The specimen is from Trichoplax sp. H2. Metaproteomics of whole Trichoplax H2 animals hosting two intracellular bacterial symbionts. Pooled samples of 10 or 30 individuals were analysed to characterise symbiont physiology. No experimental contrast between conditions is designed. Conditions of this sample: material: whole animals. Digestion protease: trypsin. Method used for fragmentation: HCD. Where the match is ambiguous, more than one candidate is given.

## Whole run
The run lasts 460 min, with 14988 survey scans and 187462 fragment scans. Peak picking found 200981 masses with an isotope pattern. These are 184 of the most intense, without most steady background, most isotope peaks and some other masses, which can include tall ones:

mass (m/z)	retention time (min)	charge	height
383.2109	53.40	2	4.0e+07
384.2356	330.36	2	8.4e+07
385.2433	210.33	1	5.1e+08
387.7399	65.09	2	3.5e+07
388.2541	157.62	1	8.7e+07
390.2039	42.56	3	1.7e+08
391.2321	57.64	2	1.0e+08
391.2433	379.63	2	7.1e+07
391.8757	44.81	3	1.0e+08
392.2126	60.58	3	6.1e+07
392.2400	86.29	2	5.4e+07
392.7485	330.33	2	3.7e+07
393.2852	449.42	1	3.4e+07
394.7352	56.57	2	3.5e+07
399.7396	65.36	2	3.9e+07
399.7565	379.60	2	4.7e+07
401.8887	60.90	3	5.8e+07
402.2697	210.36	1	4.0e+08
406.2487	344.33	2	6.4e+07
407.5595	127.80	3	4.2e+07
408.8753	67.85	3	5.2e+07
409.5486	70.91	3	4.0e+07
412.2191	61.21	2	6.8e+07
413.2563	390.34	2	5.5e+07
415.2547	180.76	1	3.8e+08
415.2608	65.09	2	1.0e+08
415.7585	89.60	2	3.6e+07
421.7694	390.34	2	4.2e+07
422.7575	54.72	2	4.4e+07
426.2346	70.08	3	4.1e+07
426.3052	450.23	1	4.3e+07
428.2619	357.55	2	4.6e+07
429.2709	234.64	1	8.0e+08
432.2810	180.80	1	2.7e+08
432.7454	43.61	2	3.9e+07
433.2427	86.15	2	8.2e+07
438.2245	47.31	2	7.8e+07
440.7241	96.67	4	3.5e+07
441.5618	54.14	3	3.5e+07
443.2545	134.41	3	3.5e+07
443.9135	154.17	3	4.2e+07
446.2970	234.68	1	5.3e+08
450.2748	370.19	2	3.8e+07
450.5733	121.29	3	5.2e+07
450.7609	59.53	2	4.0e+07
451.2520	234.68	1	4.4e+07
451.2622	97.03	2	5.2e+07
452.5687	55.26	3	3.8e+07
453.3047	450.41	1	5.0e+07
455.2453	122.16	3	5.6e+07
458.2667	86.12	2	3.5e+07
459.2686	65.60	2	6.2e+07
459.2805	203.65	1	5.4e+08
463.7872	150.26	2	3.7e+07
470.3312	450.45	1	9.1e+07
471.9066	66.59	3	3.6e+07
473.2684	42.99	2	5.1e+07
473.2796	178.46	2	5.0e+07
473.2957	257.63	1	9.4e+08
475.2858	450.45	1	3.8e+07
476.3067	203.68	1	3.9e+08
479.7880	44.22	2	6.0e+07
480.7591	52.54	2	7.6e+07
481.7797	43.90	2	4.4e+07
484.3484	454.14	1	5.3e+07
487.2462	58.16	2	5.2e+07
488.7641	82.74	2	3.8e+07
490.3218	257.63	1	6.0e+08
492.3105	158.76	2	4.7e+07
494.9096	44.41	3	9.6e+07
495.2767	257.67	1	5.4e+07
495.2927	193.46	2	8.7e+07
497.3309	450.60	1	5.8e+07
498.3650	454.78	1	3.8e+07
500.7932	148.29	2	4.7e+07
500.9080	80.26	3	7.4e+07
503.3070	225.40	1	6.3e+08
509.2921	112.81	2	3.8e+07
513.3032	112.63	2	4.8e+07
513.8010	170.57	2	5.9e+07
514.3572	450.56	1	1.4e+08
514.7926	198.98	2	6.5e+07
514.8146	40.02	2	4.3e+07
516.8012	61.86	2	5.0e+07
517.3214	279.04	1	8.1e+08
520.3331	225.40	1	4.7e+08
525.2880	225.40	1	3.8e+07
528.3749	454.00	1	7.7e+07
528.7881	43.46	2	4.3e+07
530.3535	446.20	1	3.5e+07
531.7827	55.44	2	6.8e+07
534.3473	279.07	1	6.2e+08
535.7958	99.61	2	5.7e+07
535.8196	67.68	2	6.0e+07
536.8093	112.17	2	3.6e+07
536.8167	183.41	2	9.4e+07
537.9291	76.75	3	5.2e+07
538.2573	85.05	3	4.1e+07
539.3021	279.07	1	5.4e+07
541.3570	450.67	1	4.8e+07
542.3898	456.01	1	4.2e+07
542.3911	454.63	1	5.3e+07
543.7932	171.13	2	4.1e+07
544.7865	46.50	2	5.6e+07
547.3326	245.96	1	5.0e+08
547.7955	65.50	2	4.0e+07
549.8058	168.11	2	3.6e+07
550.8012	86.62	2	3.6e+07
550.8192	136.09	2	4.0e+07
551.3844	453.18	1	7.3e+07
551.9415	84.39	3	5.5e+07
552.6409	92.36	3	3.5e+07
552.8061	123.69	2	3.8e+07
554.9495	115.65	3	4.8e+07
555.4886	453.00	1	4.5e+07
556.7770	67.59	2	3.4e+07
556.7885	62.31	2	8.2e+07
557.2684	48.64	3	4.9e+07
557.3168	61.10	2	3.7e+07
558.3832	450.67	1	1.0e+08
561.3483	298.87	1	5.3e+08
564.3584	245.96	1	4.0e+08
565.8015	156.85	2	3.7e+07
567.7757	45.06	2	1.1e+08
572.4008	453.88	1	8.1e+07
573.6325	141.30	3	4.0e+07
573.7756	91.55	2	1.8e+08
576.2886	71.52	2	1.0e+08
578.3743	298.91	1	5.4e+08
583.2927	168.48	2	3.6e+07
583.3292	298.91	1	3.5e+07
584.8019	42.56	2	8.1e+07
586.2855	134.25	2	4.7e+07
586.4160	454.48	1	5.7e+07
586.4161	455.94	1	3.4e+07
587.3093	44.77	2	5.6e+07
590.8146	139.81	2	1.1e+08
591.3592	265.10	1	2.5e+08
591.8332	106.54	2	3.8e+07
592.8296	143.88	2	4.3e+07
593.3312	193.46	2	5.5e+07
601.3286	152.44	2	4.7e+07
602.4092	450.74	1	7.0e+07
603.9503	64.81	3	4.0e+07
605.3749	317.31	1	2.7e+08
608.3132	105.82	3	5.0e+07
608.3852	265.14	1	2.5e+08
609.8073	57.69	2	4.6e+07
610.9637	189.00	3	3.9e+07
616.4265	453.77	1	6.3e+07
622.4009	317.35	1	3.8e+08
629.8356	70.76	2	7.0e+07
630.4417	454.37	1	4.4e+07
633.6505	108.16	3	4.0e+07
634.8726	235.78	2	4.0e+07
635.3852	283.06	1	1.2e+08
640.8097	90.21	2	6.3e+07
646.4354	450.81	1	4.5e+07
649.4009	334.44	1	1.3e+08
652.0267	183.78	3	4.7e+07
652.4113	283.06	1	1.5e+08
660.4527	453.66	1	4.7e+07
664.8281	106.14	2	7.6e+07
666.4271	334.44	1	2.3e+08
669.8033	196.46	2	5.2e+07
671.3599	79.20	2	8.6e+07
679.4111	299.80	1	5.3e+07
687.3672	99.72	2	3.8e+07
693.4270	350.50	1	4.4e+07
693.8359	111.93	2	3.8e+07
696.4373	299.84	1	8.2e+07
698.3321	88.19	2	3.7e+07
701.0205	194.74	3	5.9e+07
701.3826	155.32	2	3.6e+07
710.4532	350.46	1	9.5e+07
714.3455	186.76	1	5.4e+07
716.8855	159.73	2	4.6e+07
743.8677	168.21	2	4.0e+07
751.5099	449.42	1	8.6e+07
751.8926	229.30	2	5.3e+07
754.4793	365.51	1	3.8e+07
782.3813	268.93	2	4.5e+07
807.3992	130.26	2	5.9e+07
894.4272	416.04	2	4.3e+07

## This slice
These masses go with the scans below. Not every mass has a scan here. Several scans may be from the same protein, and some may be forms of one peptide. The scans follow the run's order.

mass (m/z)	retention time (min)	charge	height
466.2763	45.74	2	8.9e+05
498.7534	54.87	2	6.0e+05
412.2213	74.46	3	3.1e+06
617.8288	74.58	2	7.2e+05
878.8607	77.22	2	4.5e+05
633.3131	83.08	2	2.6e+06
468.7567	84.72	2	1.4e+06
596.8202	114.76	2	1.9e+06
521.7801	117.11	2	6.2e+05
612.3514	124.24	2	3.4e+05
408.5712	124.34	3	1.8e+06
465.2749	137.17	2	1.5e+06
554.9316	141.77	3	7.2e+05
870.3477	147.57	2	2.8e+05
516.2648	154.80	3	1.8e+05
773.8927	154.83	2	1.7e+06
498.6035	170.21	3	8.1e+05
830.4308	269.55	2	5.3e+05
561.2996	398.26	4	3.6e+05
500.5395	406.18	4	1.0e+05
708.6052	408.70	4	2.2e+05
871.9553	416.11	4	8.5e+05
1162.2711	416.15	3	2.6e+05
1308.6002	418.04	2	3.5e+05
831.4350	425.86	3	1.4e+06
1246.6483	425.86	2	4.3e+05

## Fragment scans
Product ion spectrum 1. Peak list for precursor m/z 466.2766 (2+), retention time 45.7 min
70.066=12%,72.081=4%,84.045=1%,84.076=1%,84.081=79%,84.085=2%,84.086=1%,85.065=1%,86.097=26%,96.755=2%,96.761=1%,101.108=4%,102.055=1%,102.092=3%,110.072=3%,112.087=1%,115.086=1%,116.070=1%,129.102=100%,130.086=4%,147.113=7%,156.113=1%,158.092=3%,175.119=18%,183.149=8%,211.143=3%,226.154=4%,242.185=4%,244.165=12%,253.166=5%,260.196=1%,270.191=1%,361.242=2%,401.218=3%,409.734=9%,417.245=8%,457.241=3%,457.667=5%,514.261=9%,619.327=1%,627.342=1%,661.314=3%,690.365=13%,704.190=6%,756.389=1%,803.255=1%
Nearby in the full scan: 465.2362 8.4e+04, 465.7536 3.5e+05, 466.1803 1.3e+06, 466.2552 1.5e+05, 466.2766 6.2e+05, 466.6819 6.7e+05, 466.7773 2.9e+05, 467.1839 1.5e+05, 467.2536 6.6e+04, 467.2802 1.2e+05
Annotation:
ion	m/z
y1	147.113
y2	260.196
y3	361.242
y5	619.327
y6	690.365
y7 2+	409.734
b2	242.185
y1-H2O	129.102
y1-NH3	130.086
y7-NH3 2+	401.218
E-H2O immonium	84.045
K-NH3 immonium	84.081
L/I immonium	86.097
K immonium	101.108
E immonium	102.055
Assignment: LKAEETLK, probability 99%
From: glutamine--tRNA ligase (TRIADDRAFT_37025, B3RIA1, Trichoplax adhaerens)

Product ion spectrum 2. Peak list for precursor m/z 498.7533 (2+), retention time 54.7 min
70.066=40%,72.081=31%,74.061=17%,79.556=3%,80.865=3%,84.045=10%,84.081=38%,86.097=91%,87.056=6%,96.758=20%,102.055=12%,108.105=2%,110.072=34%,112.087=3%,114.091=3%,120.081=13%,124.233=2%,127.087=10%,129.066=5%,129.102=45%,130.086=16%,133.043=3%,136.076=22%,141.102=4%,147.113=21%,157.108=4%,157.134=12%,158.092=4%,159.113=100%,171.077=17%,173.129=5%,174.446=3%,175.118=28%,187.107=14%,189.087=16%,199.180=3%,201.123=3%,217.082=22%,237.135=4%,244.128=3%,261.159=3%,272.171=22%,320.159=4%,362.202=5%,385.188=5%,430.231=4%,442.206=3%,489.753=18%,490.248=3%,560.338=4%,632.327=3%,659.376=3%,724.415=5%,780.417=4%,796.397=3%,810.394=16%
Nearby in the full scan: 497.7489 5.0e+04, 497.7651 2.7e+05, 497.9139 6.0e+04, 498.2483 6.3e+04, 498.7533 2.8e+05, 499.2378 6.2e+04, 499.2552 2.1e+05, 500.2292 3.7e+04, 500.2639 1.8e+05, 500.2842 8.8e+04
Annotation:
ion	m/z
y1	147.113
y2	261.159
y3	362.202
y5	560.338
y7	780.417
b2	217.082
y1-H2O	129.102
y1-NH3	130.086
y2-NH3	244.128
a1	74.061
a2	189.087
precursor-H2O 2+	489.753
int. GYV	320.159
V immonium	72.081
K-NH3 immonium	84.081
N immonium	87.056
Y immonium	136.076
Assignment: TDGYVVTNK, probability 99%
From: glutamine--tRNA ligase (TRIADDRAFT_37025, B3RIA1, Trichoplax adhaerens)

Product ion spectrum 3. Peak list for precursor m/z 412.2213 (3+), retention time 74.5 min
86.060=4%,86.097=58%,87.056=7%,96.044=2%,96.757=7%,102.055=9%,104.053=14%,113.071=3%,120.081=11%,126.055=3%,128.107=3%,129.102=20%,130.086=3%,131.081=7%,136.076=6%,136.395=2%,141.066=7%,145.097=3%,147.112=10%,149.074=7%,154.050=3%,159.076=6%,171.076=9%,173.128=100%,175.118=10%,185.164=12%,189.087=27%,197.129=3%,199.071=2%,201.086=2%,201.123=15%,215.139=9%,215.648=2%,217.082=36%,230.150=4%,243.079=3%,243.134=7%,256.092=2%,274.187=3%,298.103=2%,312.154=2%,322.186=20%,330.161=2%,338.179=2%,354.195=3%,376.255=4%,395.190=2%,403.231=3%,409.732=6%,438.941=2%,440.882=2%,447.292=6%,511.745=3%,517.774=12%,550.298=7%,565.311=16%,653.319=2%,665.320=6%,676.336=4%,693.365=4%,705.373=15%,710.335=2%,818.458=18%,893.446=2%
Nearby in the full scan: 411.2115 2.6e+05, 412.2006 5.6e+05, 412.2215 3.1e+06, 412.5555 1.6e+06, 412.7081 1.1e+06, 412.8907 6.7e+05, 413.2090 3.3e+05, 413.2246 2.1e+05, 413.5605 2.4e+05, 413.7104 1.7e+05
Annotation:
ion	m/z
y1	147.112
y3	376.255
y4	447.292
y6	705.373
y7	818.458
y7 2+	409.732
y9 2+	517.774
b2	201.123
y1-H2O	129.102
y1-NH3	130.086
y10-H2O 2+	565.311
a2	173.128
int. SE-CO	189.087
int. SE-H2O	199.071
int. EA	201.086
int. EL-CO	215.139
int. SE	217.082
int. TK	230.150
int. EL	243.134
L/I immonium	86.097
E immonium	102.055
Assignment: SLSELEEATKK, probability 98%
From: PCI domain-containing protein (TRIADDRAFT_59787, B3S6F5, Trichoplax adhaerens)

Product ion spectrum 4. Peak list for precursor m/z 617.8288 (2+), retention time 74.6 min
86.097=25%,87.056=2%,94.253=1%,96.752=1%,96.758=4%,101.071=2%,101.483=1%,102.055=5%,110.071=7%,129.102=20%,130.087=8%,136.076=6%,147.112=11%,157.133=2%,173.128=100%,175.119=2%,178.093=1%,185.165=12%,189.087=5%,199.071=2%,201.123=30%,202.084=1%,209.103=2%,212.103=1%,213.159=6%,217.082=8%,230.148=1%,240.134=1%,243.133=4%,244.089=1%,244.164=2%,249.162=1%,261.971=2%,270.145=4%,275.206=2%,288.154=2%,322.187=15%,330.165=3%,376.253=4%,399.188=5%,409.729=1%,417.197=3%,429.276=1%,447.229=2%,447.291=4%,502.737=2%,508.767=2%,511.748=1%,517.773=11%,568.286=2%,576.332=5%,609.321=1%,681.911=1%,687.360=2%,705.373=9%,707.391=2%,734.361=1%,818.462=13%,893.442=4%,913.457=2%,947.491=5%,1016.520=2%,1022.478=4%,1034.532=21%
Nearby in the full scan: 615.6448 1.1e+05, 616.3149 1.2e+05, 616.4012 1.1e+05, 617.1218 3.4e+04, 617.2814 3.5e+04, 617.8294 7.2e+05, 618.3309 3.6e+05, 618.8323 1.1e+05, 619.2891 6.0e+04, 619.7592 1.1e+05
The same neutral mass as scan 3, at another charge and at about the same time. The peaks in common include scan 3's b2, y1, y3, y4, y6, y7, y7 2+ and y9 2+.
Annotation:
ion	m/z
y1	147.112
y2	275.206
y3	376.253
y4	447.291
y5	576.332
y6	705.373
y7	818.462
y7 2+	409.729
y8	947.491
y9	1034.532
y9 2+	517.773
b2	201.123
b3	288.154
b4	417.197
y1-H2O	129.102
y1-NH3	130.087
y4-H2O	429.276
y6-H2O	687.360
y9-H2O	1016.520
y9-H2O 2+	508.767
b3-H2O	270.145
b4-H2O	399.188
a2	173.128
precursor-NH3 2+	609.321
int. SE-CO	189.087
int. SE-H2O	199.071
int. SE	217.082
int. TK	230.148
int. EL	243.133
int. LSE	330.165
L/I immonium	86.097
E immonium	102.055
Assignment: SLSELEEATKK, probability 99%
From: PCI domain-containing protein (TRIADDRAFT_59787, B3S6F5, Trichoplax adhaerens)

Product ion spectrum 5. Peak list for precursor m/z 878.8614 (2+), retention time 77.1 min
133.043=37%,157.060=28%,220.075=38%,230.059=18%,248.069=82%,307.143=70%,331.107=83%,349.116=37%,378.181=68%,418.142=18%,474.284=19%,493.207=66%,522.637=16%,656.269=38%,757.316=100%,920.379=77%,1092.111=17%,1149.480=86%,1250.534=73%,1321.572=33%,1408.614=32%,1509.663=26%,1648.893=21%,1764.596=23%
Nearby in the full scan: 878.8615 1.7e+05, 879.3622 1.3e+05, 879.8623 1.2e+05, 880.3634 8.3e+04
Annotation:
ion	m/z
y2	307.143
y3	378.181
y4	493.207
y5	656.269
y6	757.316
y7	920.379
y9	1149.480
y10	1250.534
y11	1321.572
y12	1408.614
b2	248.069
b3	349.116
b2-H2O	230.059
b3-H2O	331.107
b4-H2O	418.142
a1	133.043
a2	220.075
Assignment: C[+57.0215]STSATTQYTYDAC[+57.0215]K, probability 99%
From: Uncharacterized protein (TRIADDRAFT_62583, B3SE85, Trichoplax adhaerens)

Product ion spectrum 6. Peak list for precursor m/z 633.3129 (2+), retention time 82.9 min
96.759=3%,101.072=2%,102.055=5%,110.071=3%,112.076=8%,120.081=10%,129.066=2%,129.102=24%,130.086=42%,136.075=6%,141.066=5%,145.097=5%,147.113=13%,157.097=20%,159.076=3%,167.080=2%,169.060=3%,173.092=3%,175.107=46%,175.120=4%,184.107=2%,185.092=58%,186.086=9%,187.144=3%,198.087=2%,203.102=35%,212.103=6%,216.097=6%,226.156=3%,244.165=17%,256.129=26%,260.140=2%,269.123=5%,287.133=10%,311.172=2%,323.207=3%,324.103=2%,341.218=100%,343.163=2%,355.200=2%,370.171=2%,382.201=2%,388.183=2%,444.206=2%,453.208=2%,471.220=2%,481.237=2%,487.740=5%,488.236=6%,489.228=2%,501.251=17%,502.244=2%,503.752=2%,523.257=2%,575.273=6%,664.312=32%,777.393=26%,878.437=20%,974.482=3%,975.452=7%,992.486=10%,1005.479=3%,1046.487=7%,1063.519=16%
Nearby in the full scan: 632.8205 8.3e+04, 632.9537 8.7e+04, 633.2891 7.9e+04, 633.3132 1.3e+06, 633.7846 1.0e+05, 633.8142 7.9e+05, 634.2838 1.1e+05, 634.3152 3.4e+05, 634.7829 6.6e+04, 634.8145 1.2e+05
Annotation:
ion	m/z
y1	147.113
y2	244.165
y3	341.218
y4	501.251
y5	664.312
y6	777.393
y7	878.437
y8	992.486
y9	1063.519
b2	203.102
b4	388.183
b5	489.228
y1-H2O	129.102
y1-NH3	130.086
y2-H2O	226.156
y3-H2O	323.207
y8-H2O	974.482
y8-NH3	975.452
y8-H2O 2+	487.740
y8-NH3 2+	488.236
y9-NH3	1046.487
y9-H2O 2+	523.257
b2-H2O	185.092
b3-H2O	256.129
b4-H2O	370.171
b5-H2O	471.220
a2	175.107
int. TA-CO	145.097
int. TA	173.092
int. AN	186.086
int. NT-H2O	198.087
int. NT	216.097
int. TAN-H2O	269.123
int. TAN	287.133
int. YC[+57.0215]	324.103
Y immonium	136.075
Assignment: TTANTIYC[+57.0215]PPK, probability 99%
From: PCI domain-containing protein (TRIADDRAFT_59787, B3S6F5, Trichoplax adhaerens)

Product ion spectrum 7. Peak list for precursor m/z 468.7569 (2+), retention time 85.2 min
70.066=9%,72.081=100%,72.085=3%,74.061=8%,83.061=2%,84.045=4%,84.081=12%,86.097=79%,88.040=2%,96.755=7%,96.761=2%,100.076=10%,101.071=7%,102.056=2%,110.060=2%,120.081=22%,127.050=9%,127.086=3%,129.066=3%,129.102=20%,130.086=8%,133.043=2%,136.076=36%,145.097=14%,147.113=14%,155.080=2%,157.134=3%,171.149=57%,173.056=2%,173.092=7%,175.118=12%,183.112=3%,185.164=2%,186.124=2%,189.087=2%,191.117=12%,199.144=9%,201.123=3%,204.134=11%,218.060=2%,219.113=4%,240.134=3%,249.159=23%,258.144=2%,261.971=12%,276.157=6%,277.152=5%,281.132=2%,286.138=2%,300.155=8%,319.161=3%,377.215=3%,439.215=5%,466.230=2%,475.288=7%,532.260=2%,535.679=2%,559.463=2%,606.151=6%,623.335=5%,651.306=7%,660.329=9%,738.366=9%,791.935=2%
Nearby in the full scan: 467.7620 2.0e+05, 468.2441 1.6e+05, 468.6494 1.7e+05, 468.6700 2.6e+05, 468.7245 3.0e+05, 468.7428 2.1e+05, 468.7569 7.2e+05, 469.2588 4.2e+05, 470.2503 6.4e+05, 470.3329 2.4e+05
Annotation:
ion	m/z
y1	147.113
y2	276.157
y3	439.215
y5	623.335
y6	738.366
b2	199.144
y1-H2O	129.102
y1-NH3	130.086
y2-H2O	258.144
a2	171.149
int. VDA	286.138
int. DAL	300.155
V immonium	72.081
E-H2O immonium	84.045
K-NH3 immonium	84.081
L/I immonium	86.097
D immonium	88.040
E immonium	102.056
Y immonium	136.076
Assignment: VVDALYEK, probability 98%
From: PCI domain-containing protein (TRIADDRAFT_59787, B3S6F5, Trichoplax adhaerens)

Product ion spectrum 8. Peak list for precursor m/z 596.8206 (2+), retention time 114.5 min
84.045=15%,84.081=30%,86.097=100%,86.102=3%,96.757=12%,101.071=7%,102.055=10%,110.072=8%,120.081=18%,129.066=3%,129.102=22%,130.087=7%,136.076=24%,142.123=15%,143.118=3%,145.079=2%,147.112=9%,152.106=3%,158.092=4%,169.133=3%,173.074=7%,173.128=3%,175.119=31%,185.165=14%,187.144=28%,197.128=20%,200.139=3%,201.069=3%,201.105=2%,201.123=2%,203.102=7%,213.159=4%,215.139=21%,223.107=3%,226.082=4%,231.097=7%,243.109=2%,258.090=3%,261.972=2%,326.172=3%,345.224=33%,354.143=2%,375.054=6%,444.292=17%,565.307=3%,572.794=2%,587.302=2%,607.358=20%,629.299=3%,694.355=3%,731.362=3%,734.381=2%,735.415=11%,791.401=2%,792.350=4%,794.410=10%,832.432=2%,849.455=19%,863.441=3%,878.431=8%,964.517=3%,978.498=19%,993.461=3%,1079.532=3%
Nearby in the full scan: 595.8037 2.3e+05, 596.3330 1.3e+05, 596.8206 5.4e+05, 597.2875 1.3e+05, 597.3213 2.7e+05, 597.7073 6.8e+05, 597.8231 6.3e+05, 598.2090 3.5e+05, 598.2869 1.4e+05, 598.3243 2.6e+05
Annotation:
ion	m/z
y1	175.119
y3	345.224
y4	444.292
y5	607.358
y6	735.415
y7	849.455
y8	978.498
b2	215.139
y1-NH3	158.092
y7-NH3	832.432
b2-H2O	197.128
b3-H2O	326.172
a2	187.144
int. TE-CO	203.102
int. TE	231.097
int. NQ	243.109
E-H2O immonium	84.045
L/I immonium	86.097
Q immonium	101.071
E immonium	102.055
Y immonium	136.076
Assignment: LTENQYVGLR, probability 99%
From: glutamine--tRNA ligase (TRIADDRAFT_37025, B3RIA1, Trichoplax adhaerens)

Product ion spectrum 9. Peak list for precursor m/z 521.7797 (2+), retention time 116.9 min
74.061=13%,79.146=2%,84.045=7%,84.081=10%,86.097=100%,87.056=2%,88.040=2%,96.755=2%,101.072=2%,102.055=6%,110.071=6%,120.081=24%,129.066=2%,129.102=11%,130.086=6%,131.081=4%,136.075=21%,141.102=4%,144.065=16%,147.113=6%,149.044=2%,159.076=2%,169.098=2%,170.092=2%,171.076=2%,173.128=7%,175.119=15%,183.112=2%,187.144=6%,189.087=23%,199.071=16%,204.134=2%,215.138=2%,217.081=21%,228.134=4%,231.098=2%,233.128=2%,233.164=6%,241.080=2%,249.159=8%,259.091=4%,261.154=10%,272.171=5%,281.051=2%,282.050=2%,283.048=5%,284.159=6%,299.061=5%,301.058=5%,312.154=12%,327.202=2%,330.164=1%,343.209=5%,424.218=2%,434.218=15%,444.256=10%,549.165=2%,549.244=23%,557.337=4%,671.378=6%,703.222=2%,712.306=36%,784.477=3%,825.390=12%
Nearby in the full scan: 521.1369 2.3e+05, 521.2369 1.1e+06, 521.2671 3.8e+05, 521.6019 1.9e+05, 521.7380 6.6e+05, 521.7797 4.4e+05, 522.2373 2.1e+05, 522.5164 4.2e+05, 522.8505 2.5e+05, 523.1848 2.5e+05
Annotation:
ion	m/z
y1	175.119
y2	272.171
y3	343.209
y4	444.256
y5	557.337
y6	671.378
y7	784.477
b2	259.091
b2-H2O	241.080
a1	102.055
a2	231.098
T immonium	74.061
E-H2O immonium	84.045
L/I immonium	86.097
N immonium	87.056
Assignment: EELNLTAPR, probability 99%
From: glutamine--tRNA ligase (TRIADDRAFT_37025, B3RIA1, Trichoplax adhaerens)
Apparently also in the isolation window: DTLYDC[+57.0215]VR/2 at m/z 521.24, with b2 217.081, b3 330.164, y3 434.218, y4 549.244, y5 712.306, y6 825.390

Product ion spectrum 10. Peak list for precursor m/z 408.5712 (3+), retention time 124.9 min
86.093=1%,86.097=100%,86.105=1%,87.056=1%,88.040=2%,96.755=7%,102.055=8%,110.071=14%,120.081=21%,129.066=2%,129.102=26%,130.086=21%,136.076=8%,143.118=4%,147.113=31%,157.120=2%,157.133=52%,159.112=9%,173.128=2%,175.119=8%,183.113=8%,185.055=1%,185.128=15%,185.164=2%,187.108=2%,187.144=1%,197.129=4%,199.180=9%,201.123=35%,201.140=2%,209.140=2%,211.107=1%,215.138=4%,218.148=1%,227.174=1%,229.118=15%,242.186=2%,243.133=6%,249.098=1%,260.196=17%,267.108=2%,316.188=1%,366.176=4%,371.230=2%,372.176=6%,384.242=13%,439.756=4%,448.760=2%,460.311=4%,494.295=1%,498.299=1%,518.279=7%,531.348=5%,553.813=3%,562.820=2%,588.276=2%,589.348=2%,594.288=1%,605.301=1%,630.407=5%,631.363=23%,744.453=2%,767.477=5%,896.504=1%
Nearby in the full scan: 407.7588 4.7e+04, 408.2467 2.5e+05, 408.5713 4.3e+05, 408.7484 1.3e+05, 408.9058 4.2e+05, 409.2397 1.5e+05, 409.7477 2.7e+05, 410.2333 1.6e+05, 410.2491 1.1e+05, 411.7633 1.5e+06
Annotation:
ion	m/z
y1	147.113
y2	260.196
y3 2+	187.144
y4	460.311
y5	531.348
y7	767.477
y7 2+	384.242
y8 2+	448.760
y9 2+	498.299
y10 2+	562.820
b2	229.118
b5	594.288
y1-H2O	129.102
y1-NH3	130.086
y2-H2O	242.186
y8-H2O 2+	439.756
y10-H2O 2+	553.813
b2-H2O	211.107
a2	201.123
int. II-CO	199.180
int. II	227.174
int. EH-H2O	249.098
int. EH	267.108
int. VEH	366.176
int. VASI	371.230
L/I immonium	86.097
E immonium	102.055
H immonium	110.071
Assignment: VEVEHVASIIK, probability 99%
From: PCI domain-containing protein (TRIADDRAFT_59787, B3S6F5, Trichoplax adhaerens)

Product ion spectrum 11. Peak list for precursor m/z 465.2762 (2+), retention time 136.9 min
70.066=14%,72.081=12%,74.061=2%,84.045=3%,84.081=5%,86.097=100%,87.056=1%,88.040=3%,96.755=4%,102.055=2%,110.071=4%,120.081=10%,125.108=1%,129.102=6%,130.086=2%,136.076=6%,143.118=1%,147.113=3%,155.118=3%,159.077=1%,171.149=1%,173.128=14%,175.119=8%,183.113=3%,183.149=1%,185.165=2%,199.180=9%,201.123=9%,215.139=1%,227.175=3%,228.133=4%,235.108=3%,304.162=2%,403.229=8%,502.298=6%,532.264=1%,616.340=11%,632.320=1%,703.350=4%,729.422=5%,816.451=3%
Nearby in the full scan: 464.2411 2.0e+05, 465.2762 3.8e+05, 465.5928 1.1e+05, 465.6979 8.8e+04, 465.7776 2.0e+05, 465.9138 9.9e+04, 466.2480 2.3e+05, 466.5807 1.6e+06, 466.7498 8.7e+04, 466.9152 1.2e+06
Annotation:
ion	m/z
y1	175.119
y2	304.162
y3	403.229
y4	502.298
y5	616.340
y6	729.422
y7	816.451
b2	201.123
b2-H2O	183.113
a2	173.128
int. LN	228.133
V immonium	72.081
E-H2O immonium	84.045
L/I immonium	86.097
N immonium	87.056
E immonium	102.055
Assignment: LSLNVVER, probability 99%
From: PCI domain-containing protein (TRIADDRAFT_59787, B3S6F5, Trichoplax adhaerens)

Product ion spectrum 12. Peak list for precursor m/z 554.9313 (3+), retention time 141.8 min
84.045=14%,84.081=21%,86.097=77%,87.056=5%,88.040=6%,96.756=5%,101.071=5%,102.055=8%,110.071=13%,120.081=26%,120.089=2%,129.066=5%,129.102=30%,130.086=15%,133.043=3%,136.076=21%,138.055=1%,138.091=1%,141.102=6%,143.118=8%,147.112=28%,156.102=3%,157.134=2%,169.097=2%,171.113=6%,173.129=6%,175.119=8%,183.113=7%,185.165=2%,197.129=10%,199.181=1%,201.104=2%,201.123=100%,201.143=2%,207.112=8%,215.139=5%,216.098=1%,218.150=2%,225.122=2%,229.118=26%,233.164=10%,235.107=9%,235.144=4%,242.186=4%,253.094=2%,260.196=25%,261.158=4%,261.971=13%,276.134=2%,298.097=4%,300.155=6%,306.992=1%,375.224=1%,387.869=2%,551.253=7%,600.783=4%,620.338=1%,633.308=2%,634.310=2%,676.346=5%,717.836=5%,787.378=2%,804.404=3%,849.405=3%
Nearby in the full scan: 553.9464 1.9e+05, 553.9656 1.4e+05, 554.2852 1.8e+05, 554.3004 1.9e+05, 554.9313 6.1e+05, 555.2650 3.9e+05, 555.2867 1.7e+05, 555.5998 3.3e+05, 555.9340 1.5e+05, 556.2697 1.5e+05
Annotation:
ion	m/z
y1	147.112
y2	260.196
y3	375.224
y6	676.346
y7	804.404
y9 2+	551.253
y10 2+	600.783
y12 2+	717.836
b2	229.118
b3	300.155
y1-H2O	129.102
y1-NH3	130.086
y2-H2O	242.186
y7-NH3	787.378
a1	88.040
a2	201.123
int. AY-CO	207.112
int. QS	216.098
int. AY	235.107
int. C[+57.0215]H	298.097
Q-NH3 immonium	84.045
K-NH3 immonium	84.081
L/I immonium	86.097
Q immonium	101.071
H immonium	110.071
C(cam) immonium	133.043
Y immonium	136.076
Assignment: DLAYVC[+57.0215]HQSVDDIK, probability 99%
From: glutamine--tRNA ligase (TRIADDRAFT_37025, B3RIA1, Trichoplax adhaerens)

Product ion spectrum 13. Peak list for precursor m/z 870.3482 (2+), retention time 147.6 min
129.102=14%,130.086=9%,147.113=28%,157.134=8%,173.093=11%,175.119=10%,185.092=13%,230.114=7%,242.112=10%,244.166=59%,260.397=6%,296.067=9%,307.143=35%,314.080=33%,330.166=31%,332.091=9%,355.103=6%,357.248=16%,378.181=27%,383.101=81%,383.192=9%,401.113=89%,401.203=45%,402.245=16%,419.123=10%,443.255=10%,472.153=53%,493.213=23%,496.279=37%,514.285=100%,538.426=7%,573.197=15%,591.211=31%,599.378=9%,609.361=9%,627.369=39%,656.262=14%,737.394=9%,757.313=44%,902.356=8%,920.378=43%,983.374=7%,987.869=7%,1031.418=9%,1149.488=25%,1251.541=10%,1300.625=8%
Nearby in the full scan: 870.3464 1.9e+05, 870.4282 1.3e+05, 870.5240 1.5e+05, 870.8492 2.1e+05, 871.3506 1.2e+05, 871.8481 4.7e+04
Relative to scan 5, the neutral mass is about 17.03 Da lighter. Shared peaks include that scan's y2, y3, y4, y5, y6, y7 and y9. Moved by the same mass: that scan's b3 to 332.091.
Annotation:
ion	m/z
y1	147.113
y2	307.143
y3	378.181
y4	493.213
y5	656.262
y6	757.313
y7	920.378
y9	1149.488
b3	332.091
b4	419.123
b6	591.211
b9	983.374
y1-H2O	129.102
y1-NH3	130.086
y7-H2O	902.356
y8-NH3	1031.418
b3-H2O	314.080
b4-H2O	401.113
b5-H2O	472.153
b6-H2O	573.197
int. AT	173.093
int. TQ	230.114
Assignment: C[+39.9949]STSATTQYTYDAC[+57.0215]K, probability 70%
From: Uncharacterized protein (TRIADDRAFT_62583, B3SE85, Trichoplax adhaerens), if the peptide is right

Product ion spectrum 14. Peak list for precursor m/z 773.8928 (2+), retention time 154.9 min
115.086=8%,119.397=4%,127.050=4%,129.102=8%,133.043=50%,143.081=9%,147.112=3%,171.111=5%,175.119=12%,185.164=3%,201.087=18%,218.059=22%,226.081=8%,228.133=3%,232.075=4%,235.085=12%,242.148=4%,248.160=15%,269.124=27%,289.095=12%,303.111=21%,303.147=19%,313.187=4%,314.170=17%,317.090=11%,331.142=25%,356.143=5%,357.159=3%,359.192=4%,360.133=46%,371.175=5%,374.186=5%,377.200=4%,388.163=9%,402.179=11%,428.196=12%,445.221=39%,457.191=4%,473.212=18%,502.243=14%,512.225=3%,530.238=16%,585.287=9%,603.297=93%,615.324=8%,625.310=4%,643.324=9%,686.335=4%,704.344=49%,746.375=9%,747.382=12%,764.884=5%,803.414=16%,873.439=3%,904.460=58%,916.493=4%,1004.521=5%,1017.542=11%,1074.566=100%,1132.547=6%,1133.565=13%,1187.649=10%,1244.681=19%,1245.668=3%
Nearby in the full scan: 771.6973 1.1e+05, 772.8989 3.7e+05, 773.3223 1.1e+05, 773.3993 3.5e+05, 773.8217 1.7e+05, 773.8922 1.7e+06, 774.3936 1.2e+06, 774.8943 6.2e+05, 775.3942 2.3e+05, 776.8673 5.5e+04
Annotation:
ion	m/z
y1	147.112
y2	248.160
y3	377.200
y5	603.297
y6	704.344
y7	803.414
y8	904.460
y9	1017.542
y10	1074.566
y11	1187.649
y12	1244.681
b2	143.081
b3	303.111
b4	360.133
b5	473.212
b6	530.238
b7	643.324
y1-H2O	129.102
y3-H2O	359.192
y5-H2O	585.287
y6-H2O	686.335
b6-H2O	512.225
b7-H2O	625.310
a2	115.086
a5	445.221
a6	502.243
a7	615.324
precursor-H2O 2+	764.884
int. GI	171.111
int. C[+57.0215]G	218.059
int. GIG	228.133
int. AC[+57.0215]	232.075
int. AC[+57.0215]G	289.095
int. C[+57.0215]GI	331.142
int. PEE	356.143
int. C[+57.0215]GIG	388.163
int. AC[+57.0215]GI	402.179
int. TPEE	457.191
C(cam) immonium	133.043
Assignment: AAC[+57.0215]GIGITVTPEETK, probability 99%
From: glutamine--tRNA ligase (TRIADDRAFT_37025, B3RIA1, Trichoplax adhaerens)

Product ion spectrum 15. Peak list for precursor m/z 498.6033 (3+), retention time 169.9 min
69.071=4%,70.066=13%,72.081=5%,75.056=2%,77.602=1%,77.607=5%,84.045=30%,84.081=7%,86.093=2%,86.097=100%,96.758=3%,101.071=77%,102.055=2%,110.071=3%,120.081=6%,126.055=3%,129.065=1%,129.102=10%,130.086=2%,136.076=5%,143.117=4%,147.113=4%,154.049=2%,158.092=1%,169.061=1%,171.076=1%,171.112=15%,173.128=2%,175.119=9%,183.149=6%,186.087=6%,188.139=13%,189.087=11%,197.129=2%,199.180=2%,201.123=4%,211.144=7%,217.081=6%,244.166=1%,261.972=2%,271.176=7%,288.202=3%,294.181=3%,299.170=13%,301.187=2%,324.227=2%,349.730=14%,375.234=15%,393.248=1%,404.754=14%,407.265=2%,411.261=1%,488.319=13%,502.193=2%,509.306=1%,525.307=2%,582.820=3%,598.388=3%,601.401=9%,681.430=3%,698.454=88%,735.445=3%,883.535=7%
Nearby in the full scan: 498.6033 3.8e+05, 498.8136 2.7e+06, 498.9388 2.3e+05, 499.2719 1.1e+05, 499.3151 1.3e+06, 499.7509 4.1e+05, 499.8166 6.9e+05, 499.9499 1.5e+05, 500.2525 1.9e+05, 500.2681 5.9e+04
Annotation:
ion	m/z
y1	147.113
y2	244.166
y3	301.187
y6	598.388
y7	735.445
y10 2+	525.307
y11 2+	582.820
b2	217.081
y1-H2O	129.102
y1-NH3	130.086
a2	189.087
P immonium	70.066
V immonium	72.081
E-H2O immonium	84.045
K-NH3 immonium	84.081
L/I immonium	86.097
Q immonium	101.071
E immonium	102.055
H immonium	110.071
Assignment: SEIDSQVHALLGPK, probability 99%
From: glutamine--tRNA ligase (TRIADDRAFT_37025, B3RIA1, Trichoplax adhaerens)
Apparently also in the isolation window: IGQPLISIR/2 at m/z 498.81, with b2 171.112, y1 175.119, y2 288.202, b3 299.170, y3 375.234, y4 488.319, b5 509.306, y5 601.401, y6 698.454, y8 883.535

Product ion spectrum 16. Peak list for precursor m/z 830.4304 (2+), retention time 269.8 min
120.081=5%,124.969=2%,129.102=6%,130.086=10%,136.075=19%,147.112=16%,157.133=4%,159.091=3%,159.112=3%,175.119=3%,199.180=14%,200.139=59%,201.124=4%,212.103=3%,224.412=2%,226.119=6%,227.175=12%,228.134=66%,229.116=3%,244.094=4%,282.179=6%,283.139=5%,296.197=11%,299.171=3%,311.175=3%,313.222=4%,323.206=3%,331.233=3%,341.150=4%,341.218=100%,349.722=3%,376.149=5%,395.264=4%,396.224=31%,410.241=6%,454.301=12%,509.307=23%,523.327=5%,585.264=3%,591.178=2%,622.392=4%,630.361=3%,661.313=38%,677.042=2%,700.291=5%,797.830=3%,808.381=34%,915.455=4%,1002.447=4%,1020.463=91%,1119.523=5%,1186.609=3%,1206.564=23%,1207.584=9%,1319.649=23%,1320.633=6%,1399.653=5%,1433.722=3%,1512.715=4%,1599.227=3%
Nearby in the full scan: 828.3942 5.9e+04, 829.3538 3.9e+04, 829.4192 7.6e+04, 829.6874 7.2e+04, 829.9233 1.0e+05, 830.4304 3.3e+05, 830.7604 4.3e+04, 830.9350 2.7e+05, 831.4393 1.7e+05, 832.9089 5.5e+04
Annotation:
ion	m/z
y1	147.112
y6	661.313
y7	808.381
y9	1020.463
y10	1119.523
y11	1206.564
y12	1319.649
b2	228.134
b3	341.218
b4	454.301
y1-H2O	129.102
y1-NH3	130.086
y9-H2O	1002.447
b3-H2O	323.206
b5-H2O	523.327
b6-H2O	622.392
a2	200.139
a3	313.222
int. LI-CO	199.180
int. LS	201.124
int. PQ	226.119
int. LI	227.175
int. QD	244.094
int. PDFPQ	585.264
int. PDFPQD	700.291
F immonium	120.081
Assignment: NLILSVPDFPQDSSK, probability 99%
From: glutamine--tRNA ligase (TRIADDRAFT_37025, B3RIA1, Trichoplax adhaerens)

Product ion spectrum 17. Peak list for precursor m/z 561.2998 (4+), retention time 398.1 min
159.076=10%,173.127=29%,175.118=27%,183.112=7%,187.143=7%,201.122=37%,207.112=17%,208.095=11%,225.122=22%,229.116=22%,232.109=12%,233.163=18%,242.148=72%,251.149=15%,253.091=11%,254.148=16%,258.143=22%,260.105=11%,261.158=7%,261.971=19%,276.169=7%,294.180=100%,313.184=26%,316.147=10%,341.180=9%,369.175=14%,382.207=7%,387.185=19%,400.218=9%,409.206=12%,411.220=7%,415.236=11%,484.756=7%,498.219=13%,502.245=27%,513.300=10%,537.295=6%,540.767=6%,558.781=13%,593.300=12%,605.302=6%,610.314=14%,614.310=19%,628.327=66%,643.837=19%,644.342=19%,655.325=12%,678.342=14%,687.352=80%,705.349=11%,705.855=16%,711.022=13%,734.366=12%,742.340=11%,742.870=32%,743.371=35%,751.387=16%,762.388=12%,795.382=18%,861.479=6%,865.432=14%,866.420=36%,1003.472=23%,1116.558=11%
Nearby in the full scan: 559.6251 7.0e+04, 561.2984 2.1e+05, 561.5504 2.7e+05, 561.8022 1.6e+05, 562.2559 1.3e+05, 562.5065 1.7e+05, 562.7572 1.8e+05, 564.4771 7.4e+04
Annotation:
ion	m/z
y2	294.180
y3	409.206
y4	537.295
y6	795.382
y7	866.420
y8	1003.472
y8 2+	502.245
y9	1116.558
y9 2+	558.781
y11 2+	643.837
y12 2+	687.352
y13 2+	751.387
y15 2+	865.432
b2	242.148
b3	313.184
b4	400.218
b5	513.300
b6	628.327
y2-H2O	276.169
y12-H2O 2+	678.342
y13-NH3 2+	742.870
b2-NH3	225.122
b4-H2O	382.207
b6-H2O	610.314
int. AS	159.076
int. SL-CO	173.127
int. SL-H2O	183.112
int. SL	201.122
int. LD	229.116
int. LH	251.149
int. EK	258.143
int. SLD	316.147
int. EEK-H2O	369.175
int. EEK	387.185
y11 2+ 13C	644.342
y13-NH3 2+ 13C	743.371
Assignment: LQASLDLQSGILHAEEKDFK, probability 99%
From: PCI domain-containing protein (TRIADDRAFT_59787, B3S6F5, Trichoplax adhaerens)

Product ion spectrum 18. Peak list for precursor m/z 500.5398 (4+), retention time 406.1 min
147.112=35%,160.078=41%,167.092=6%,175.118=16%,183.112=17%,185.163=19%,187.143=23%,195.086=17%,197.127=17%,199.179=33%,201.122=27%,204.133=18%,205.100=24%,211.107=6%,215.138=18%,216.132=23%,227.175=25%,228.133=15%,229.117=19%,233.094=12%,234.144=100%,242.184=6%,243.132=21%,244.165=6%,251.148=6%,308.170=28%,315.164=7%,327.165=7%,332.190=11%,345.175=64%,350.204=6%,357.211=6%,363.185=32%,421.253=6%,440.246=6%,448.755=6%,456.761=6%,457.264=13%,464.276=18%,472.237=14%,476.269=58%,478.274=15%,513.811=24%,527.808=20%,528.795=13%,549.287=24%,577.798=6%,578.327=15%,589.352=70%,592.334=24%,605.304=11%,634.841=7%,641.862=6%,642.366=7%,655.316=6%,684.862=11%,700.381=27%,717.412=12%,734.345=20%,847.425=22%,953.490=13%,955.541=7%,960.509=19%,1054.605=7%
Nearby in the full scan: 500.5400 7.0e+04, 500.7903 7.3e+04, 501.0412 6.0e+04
Annotation:
ion	m/z
y1	147.112
y2	234.144
y3	363.185
y4	476.269
y5	589.352
y6	717.412
b2	242.184
b3	357.211
b4	472.237
b8	955.541
b8 2+	478.274
b9	1054.605
b9 2+	527.808
b10 2+	592.334
b11 2+	641.862
y2-H2O	216.132
y3-H2O	345.175
y6-NH3	700.381
y6-H2O 2+	350.204
int. LL-CO	199.179
int. LD-CO	201.122
int. EL-CO	215.138
int. LL	227.175
int. VQ	228.133
int. LD	229.117
int. EL	243.132
b11 2+ 13C	642.366
Assignment: KLDDKELLVEVQLIESK, probability 99%
From: PCI domain-containing protein (TRIADDRAFT_59787, B3S6F5, Trichoplax adhaerens)

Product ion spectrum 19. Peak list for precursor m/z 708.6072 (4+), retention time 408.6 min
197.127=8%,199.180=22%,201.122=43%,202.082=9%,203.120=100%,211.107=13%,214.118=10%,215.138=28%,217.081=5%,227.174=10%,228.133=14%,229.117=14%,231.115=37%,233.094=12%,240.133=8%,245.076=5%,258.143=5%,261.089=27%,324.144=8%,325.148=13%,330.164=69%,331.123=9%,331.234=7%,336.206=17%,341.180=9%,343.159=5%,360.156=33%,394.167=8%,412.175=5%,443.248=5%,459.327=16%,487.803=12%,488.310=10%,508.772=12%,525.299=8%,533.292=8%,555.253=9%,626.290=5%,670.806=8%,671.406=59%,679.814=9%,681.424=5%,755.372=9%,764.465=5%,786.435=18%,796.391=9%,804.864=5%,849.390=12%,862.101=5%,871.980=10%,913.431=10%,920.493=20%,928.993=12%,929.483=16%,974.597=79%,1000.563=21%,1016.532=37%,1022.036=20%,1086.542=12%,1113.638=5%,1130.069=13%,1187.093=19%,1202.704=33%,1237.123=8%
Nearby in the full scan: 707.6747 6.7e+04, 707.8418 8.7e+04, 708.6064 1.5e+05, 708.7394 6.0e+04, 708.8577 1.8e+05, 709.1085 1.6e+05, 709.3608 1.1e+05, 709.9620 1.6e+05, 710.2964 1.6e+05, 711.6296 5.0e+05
Annotation:
ion	m/z
y3	331.234
y4	459.327
y6	671.406
y6 2+	336.206
y7	786.435
y9	1000.563
y10	1113.638
y16 2+	928.993
y17 2+	1022.036
y18 2+	1086.542
y19 2+	1130.069
y20 2+	1187.093
b2	231.115
b3	360.156
y16-NH3 2+	920.493
b5-H2O	555.253
a2	203.120
int. EVN-H2O	325.148
int. NSE	331.123
int. PDK	341.180
int. EVN	343.159
int. PDKAI	525.299
Assignment: VMEVNSEWDEIEKELTLDPDKAIK, probability 99%
From: PCI domain-containing protein (TRIADDRAFT_59787, B3S6F5, Trichoplax adhaerens)
Apparently also in the isolation window: TIDLPLYITLVR/2 at m/z 708.93, with b2 215.138, b3 330.164, b4 443.248, y6 764.465, y8 974.597, y10 1202.704

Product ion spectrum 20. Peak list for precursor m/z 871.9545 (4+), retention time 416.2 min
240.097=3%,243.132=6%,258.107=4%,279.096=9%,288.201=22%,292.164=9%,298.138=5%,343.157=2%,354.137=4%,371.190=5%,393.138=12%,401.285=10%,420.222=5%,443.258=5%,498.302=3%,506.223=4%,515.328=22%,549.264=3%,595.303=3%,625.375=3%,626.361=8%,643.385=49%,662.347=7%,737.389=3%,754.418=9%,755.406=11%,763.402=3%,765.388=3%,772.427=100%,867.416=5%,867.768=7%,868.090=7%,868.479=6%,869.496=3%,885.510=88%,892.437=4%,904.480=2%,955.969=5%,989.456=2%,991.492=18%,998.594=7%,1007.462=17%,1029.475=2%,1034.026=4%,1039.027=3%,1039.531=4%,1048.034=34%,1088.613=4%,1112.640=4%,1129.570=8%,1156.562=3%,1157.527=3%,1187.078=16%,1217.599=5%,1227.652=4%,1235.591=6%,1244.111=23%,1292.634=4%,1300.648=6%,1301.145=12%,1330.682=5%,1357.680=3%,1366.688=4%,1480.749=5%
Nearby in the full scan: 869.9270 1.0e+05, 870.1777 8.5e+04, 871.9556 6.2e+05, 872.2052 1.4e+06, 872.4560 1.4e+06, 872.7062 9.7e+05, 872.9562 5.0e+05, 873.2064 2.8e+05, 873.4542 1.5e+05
Annotation:
ion	m/z
y2	288.201
y3	401.285
y4	515.328
y5	643.385
y6	772.427
y7	885.510
y7 2+	443.258
y8	998.594
y9	1112.640
y10	1227.652
b2	292.164
b3	420.222
b4	549.264
b5	662.347
b6	763.402
b7	892.437
b8	1007.462
b10	1217.599
b11	1330.682
b16 2+	955.969
b17 2+	991.492
b18 2+	1048.034
b19 2+	1129.570
b20 2+	1187.078
b21 2+	1244.111
b22 2+	1300.648
y4-NH3	498.302
y5-NH3	626.361
y6-H2O	754.418
y6-NH3	755.406
y7-NH3	868.479
b8-H2O	989.456
b18-H2O 2+	1039.027
b21-NH3 2+	1235.591
int. QE-H2O	240.097
int. EL	243.132
int. QE	258.107
int. YD	279.096
int. DNL	343.157
int. QEL	371.190
int. YDN	393.138
int. LYDN	506.223
b18-H2O 2+ 13C	1039.531
b22 2+ 13C	1301.145
Assignment: YKQELTEDPIIQSHLDALYDNLLEQNLLR, probability 99%
From: PCI domain-containing protein (TRIADDRAFT_59787, B3S6F5, Trichoplax adhaerens)

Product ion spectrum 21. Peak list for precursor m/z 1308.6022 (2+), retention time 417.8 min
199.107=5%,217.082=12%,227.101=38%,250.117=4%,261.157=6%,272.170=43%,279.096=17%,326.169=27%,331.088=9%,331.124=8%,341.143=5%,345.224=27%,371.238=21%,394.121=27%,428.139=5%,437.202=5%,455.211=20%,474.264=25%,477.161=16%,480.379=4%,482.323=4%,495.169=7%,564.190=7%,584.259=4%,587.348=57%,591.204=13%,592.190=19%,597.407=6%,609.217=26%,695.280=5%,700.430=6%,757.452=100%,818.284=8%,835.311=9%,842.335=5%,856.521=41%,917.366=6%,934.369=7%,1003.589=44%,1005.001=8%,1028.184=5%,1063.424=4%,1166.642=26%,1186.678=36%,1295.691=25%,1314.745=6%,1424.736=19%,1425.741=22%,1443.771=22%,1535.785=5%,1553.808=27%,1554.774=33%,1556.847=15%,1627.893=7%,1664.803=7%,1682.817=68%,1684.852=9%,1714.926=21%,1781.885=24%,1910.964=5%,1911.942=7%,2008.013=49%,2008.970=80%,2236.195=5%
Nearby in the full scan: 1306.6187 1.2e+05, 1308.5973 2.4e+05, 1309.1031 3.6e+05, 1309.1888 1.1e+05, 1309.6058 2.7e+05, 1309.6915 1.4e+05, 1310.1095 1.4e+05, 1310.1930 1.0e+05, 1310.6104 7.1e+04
Annotation:
ion	m/z
y3	345.224
y4	474.264
y5	587.348
y6	700.430
y7	757.452
y8	856.521
y9	1003.589
y10	1166.642
y11	1295.691
y12	1424.736
y14	1682.817
y15	1781.885
b2	279.096
b3	394.121
b4	495.169
b5	609.217
b7	835.311
b8	934.369
b9	1063.424
y14-H2O	1664.803
b4-H2O	477.161
b5-H2O	591.204
b5-NH3	592.190
b7-NH3	818.284
int. PE-CO	199.107
int. DT	217.082
int. PE	227.101
int. PEV	326.169
int. DTN	331.124
int. NPE	341.143
int. PEVE	455.211
y12 13C	1425.741
Assignment: YDDTNPEVEEEEYFVGILEAVR, probability 99%
From: glutamine--tRNA ligase (TRIADDRAFT_37025, B3RIA1, Trichoplax adhaerens)
Apparently also in the isolation window: FLLADDEVSALEQPESLYLLVPR/2 at m/z 1309.19, with b2 261.157, y2 272.170, y3 371.238, y5 597.407, y10 1186.678, y12 1443.771, y14 1627.893, y15 1714.926

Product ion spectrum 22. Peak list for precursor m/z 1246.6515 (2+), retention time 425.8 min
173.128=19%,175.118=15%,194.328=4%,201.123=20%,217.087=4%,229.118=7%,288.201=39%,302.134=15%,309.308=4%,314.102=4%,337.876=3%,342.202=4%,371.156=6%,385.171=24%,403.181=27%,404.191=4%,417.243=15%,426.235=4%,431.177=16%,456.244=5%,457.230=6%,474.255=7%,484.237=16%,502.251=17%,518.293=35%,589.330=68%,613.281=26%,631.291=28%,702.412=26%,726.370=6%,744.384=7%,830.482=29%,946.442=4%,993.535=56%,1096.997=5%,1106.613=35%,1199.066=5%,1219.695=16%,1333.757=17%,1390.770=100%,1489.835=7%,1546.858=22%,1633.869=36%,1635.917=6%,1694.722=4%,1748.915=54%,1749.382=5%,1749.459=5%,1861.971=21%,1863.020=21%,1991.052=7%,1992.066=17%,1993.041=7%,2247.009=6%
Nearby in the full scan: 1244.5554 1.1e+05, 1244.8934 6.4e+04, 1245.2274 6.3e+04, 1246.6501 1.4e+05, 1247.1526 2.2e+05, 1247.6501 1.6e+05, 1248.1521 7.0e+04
Annotation:
ion	m/z
y1	175.118
y2	288.201
y3	417.243
y4	518.293
y5	589.330
y6	702.412
y7	830.482
y8	993.535
y9	1106.613
y10	1219.695
y11	1333.757
y12	1390.770
y13	1489.835
y14	1546.858
y15	1633.869
y16	1748.915
y17	1861.971
y18	1991.052
b2	201.123
b4	403.181
b5	502.251
b6	631.291
b7	744.384
b9	946.442
b4-H2O	385.171
b5-H2O	484.237
b6-H2O	613.281
b7-H2O	726.370
a2	173.128
a5	474.255
int. VE	229.118
int. SDV	302.134
int. VEI	342.202
int. SDVE	431.177
int. DVEI	457.230
Assignment: SLSDVEIDSGVGNLLYQIATELR, probability 99%
From: glutamine--tRNA ligase (TRIADDRAFT_37025, B3RIA1, Trichoplax adhaerens)

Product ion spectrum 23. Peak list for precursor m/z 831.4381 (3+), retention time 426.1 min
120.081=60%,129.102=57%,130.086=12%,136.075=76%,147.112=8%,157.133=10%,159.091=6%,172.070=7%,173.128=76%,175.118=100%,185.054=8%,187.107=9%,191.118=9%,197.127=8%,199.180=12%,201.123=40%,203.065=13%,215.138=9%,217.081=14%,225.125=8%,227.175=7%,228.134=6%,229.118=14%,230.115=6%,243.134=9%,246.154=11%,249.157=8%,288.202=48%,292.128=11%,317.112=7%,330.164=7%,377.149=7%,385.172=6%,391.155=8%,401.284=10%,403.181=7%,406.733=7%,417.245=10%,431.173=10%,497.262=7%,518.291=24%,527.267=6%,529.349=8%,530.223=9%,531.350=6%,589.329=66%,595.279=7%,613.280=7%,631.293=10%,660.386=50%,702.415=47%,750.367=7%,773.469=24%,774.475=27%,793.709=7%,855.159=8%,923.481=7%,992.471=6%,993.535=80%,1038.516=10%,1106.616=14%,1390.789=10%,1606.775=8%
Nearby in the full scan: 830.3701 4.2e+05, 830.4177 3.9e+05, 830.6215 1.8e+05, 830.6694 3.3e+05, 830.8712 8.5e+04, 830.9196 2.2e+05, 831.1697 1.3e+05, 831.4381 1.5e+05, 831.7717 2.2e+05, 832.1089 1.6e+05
The same neutral mass as scan 22, at another charge and at about the same time. Shared peaks include that scan's y1, y2, y3, y4, y5, y6, y8 and y9.
Annotation:
ion	m/z
y1	175.118
y2	288.202
y3	417.245
y4	518.291
y5	589.329
y6	702.415
y8	993.535
y9	1106.616
b2	201.123
b4	403.181
b6	631.293
y7-H2O 2+	406.733
b4-H2O	385.172
b6-H2O	613.280
a2	173.128
int. GN	172.070
int. SD-H2O	185.054
int. LL-CO	199.180
int. SD	203.065
int. EI-CO	215.138
int. LL	227.175
int. NL	228.134
int. VE	229.118
int. EI	243.134
int. YQ	292.128
int. SDVE	431.173
Y immonium	136.075
Assignment: SLSDVEIDSGVGNLLYQIATELR, probability 99%
From: glutamine--tRNA ligase (TRIADDRAFT_37025, B3RIA1, Trichoplax adhaerens)

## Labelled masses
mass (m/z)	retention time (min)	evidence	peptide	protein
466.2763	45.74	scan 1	LKAEETLK	glutamine--tRNA ligase (B3RIA1)
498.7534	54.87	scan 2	TDGYVVTNK	glutamine--tRNA ligase (B3RIA1)
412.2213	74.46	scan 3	SLSELEEATKK	PCI domain-containing protein (B3S6F5)
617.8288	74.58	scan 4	SLSELEEATKK	PCI domain-containing protein (B3S6F5)
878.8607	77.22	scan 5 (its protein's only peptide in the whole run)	C[+57.0215]STSATTQYTYDAC[+57.0215]K	Uncharacterized protein (B3SE85) (rests on one peptide)
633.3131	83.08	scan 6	TTANTIYC[+57.0215]PPK	PCI domain-containing protein (B3S6F5)
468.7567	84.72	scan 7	VVDALYEK	PCI domain-containing protein (B3S6F5)
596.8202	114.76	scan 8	LTENQYVGLR	glutamine--tRNA ligase (B3RIA1)
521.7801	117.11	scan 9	EELNLTAPR	glutamine--tRNA ligase (B3RIA1)
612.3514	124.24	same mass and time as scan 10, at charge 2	VEVEHVASIIK	PCI domain-containing protein (B3S6F5)
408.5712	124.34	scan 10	VEVEHVASIIK	PCI domain-containing protein (B3S6F5)
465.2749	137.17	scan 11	LSLNVVER	PCI domain-containing protein (B3S6F5)
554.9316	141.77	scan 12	DLAYVC[+57.0215]HQSVDDIK	glutamine--tRNA ligase (B3RIA1)
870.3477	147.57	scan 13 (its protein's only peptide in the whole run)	C[+39.9949]STSATTQYTYDAC[+57.0215]K (uncertain)	Uncharacterized protein (B3SE85), if the peptide is right (rests on one peptide)
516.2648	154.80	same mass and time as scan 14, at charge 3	AAC[+57.0215]GIGITVTPEETK	glutamine--tRNA ligase (B3RIA1)
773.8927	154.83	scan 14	AAC[+57.0215]GIGITVTPEETK	glutamine--tRNA ligase (B3RIA1)
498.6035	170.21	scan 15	SEIDSQVHALLGPK	glutamine--tRNA ligase (B3RIA1)
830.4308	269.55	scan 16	NLILSVPDFPQDSSK	glutamine--tRNA ligase (B3RIA1)
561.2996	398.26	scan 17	LQASLDLQSGILHAEEKDFK	PCI domain-containing protein (B3S6F5)
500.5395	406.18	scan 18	KLDDKELLVEVQLIESK	PCI domain-containing protein (B3S6F5)
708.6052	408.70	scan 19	VMEVNSEWDEIEKELTLDPDKAIK	PCI domain-containing protein (B3S6F5)
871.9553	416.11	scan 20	YKQELTEDPIIQSHLDALYDNLLEQNLLR	PCI domain-containing protein (B3S6F5)
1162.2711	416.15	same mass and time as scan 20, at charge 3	YKQELTEDPIIQSHLDALYDNLLEQNLLR	PCI domain-containing protein (B3S6F5)
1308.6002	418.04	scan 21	YDDTNPEVEEEEYFVGILEAVR	glutamine--tRNA ligase (B3RIA1)
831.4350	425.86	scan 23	SLSDVEIDSGVGNLLYQIATELR	glutamine--tRNA ligase (B3RIA1)
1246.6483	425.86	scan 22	SLSDVEIDSGVGNLLYQIATELR	glutamine--tRNA ligase (B3RIA1)

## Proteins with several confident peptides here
- Scans 1, 2, 8, 9, 12, 14, 15, 16, 21, 22 and 23: 10 peptides of glutamine--tRNA ligase (TRIADDRAFT_37025, B3RIA1, Trichoplax adhaerens). These scans cover residues 16-23, 40-62, 107-121, 165-178, 223-231, 285-306, 336-349, 542-550, 570-584 and 613-622 of its 755 residues.
- Scans 3, 4, 6, 7, 10, 11, 17, 18, 19 and 20: 9 peptides of PCI domain-containing protein (TRIADDRAFT_59787, B3S6F5, Trichoplax adhaerens). These scans cover residues 2-25, 159-175, 195-225, 297-336, 344-362 and 409-416 of its 421 residues.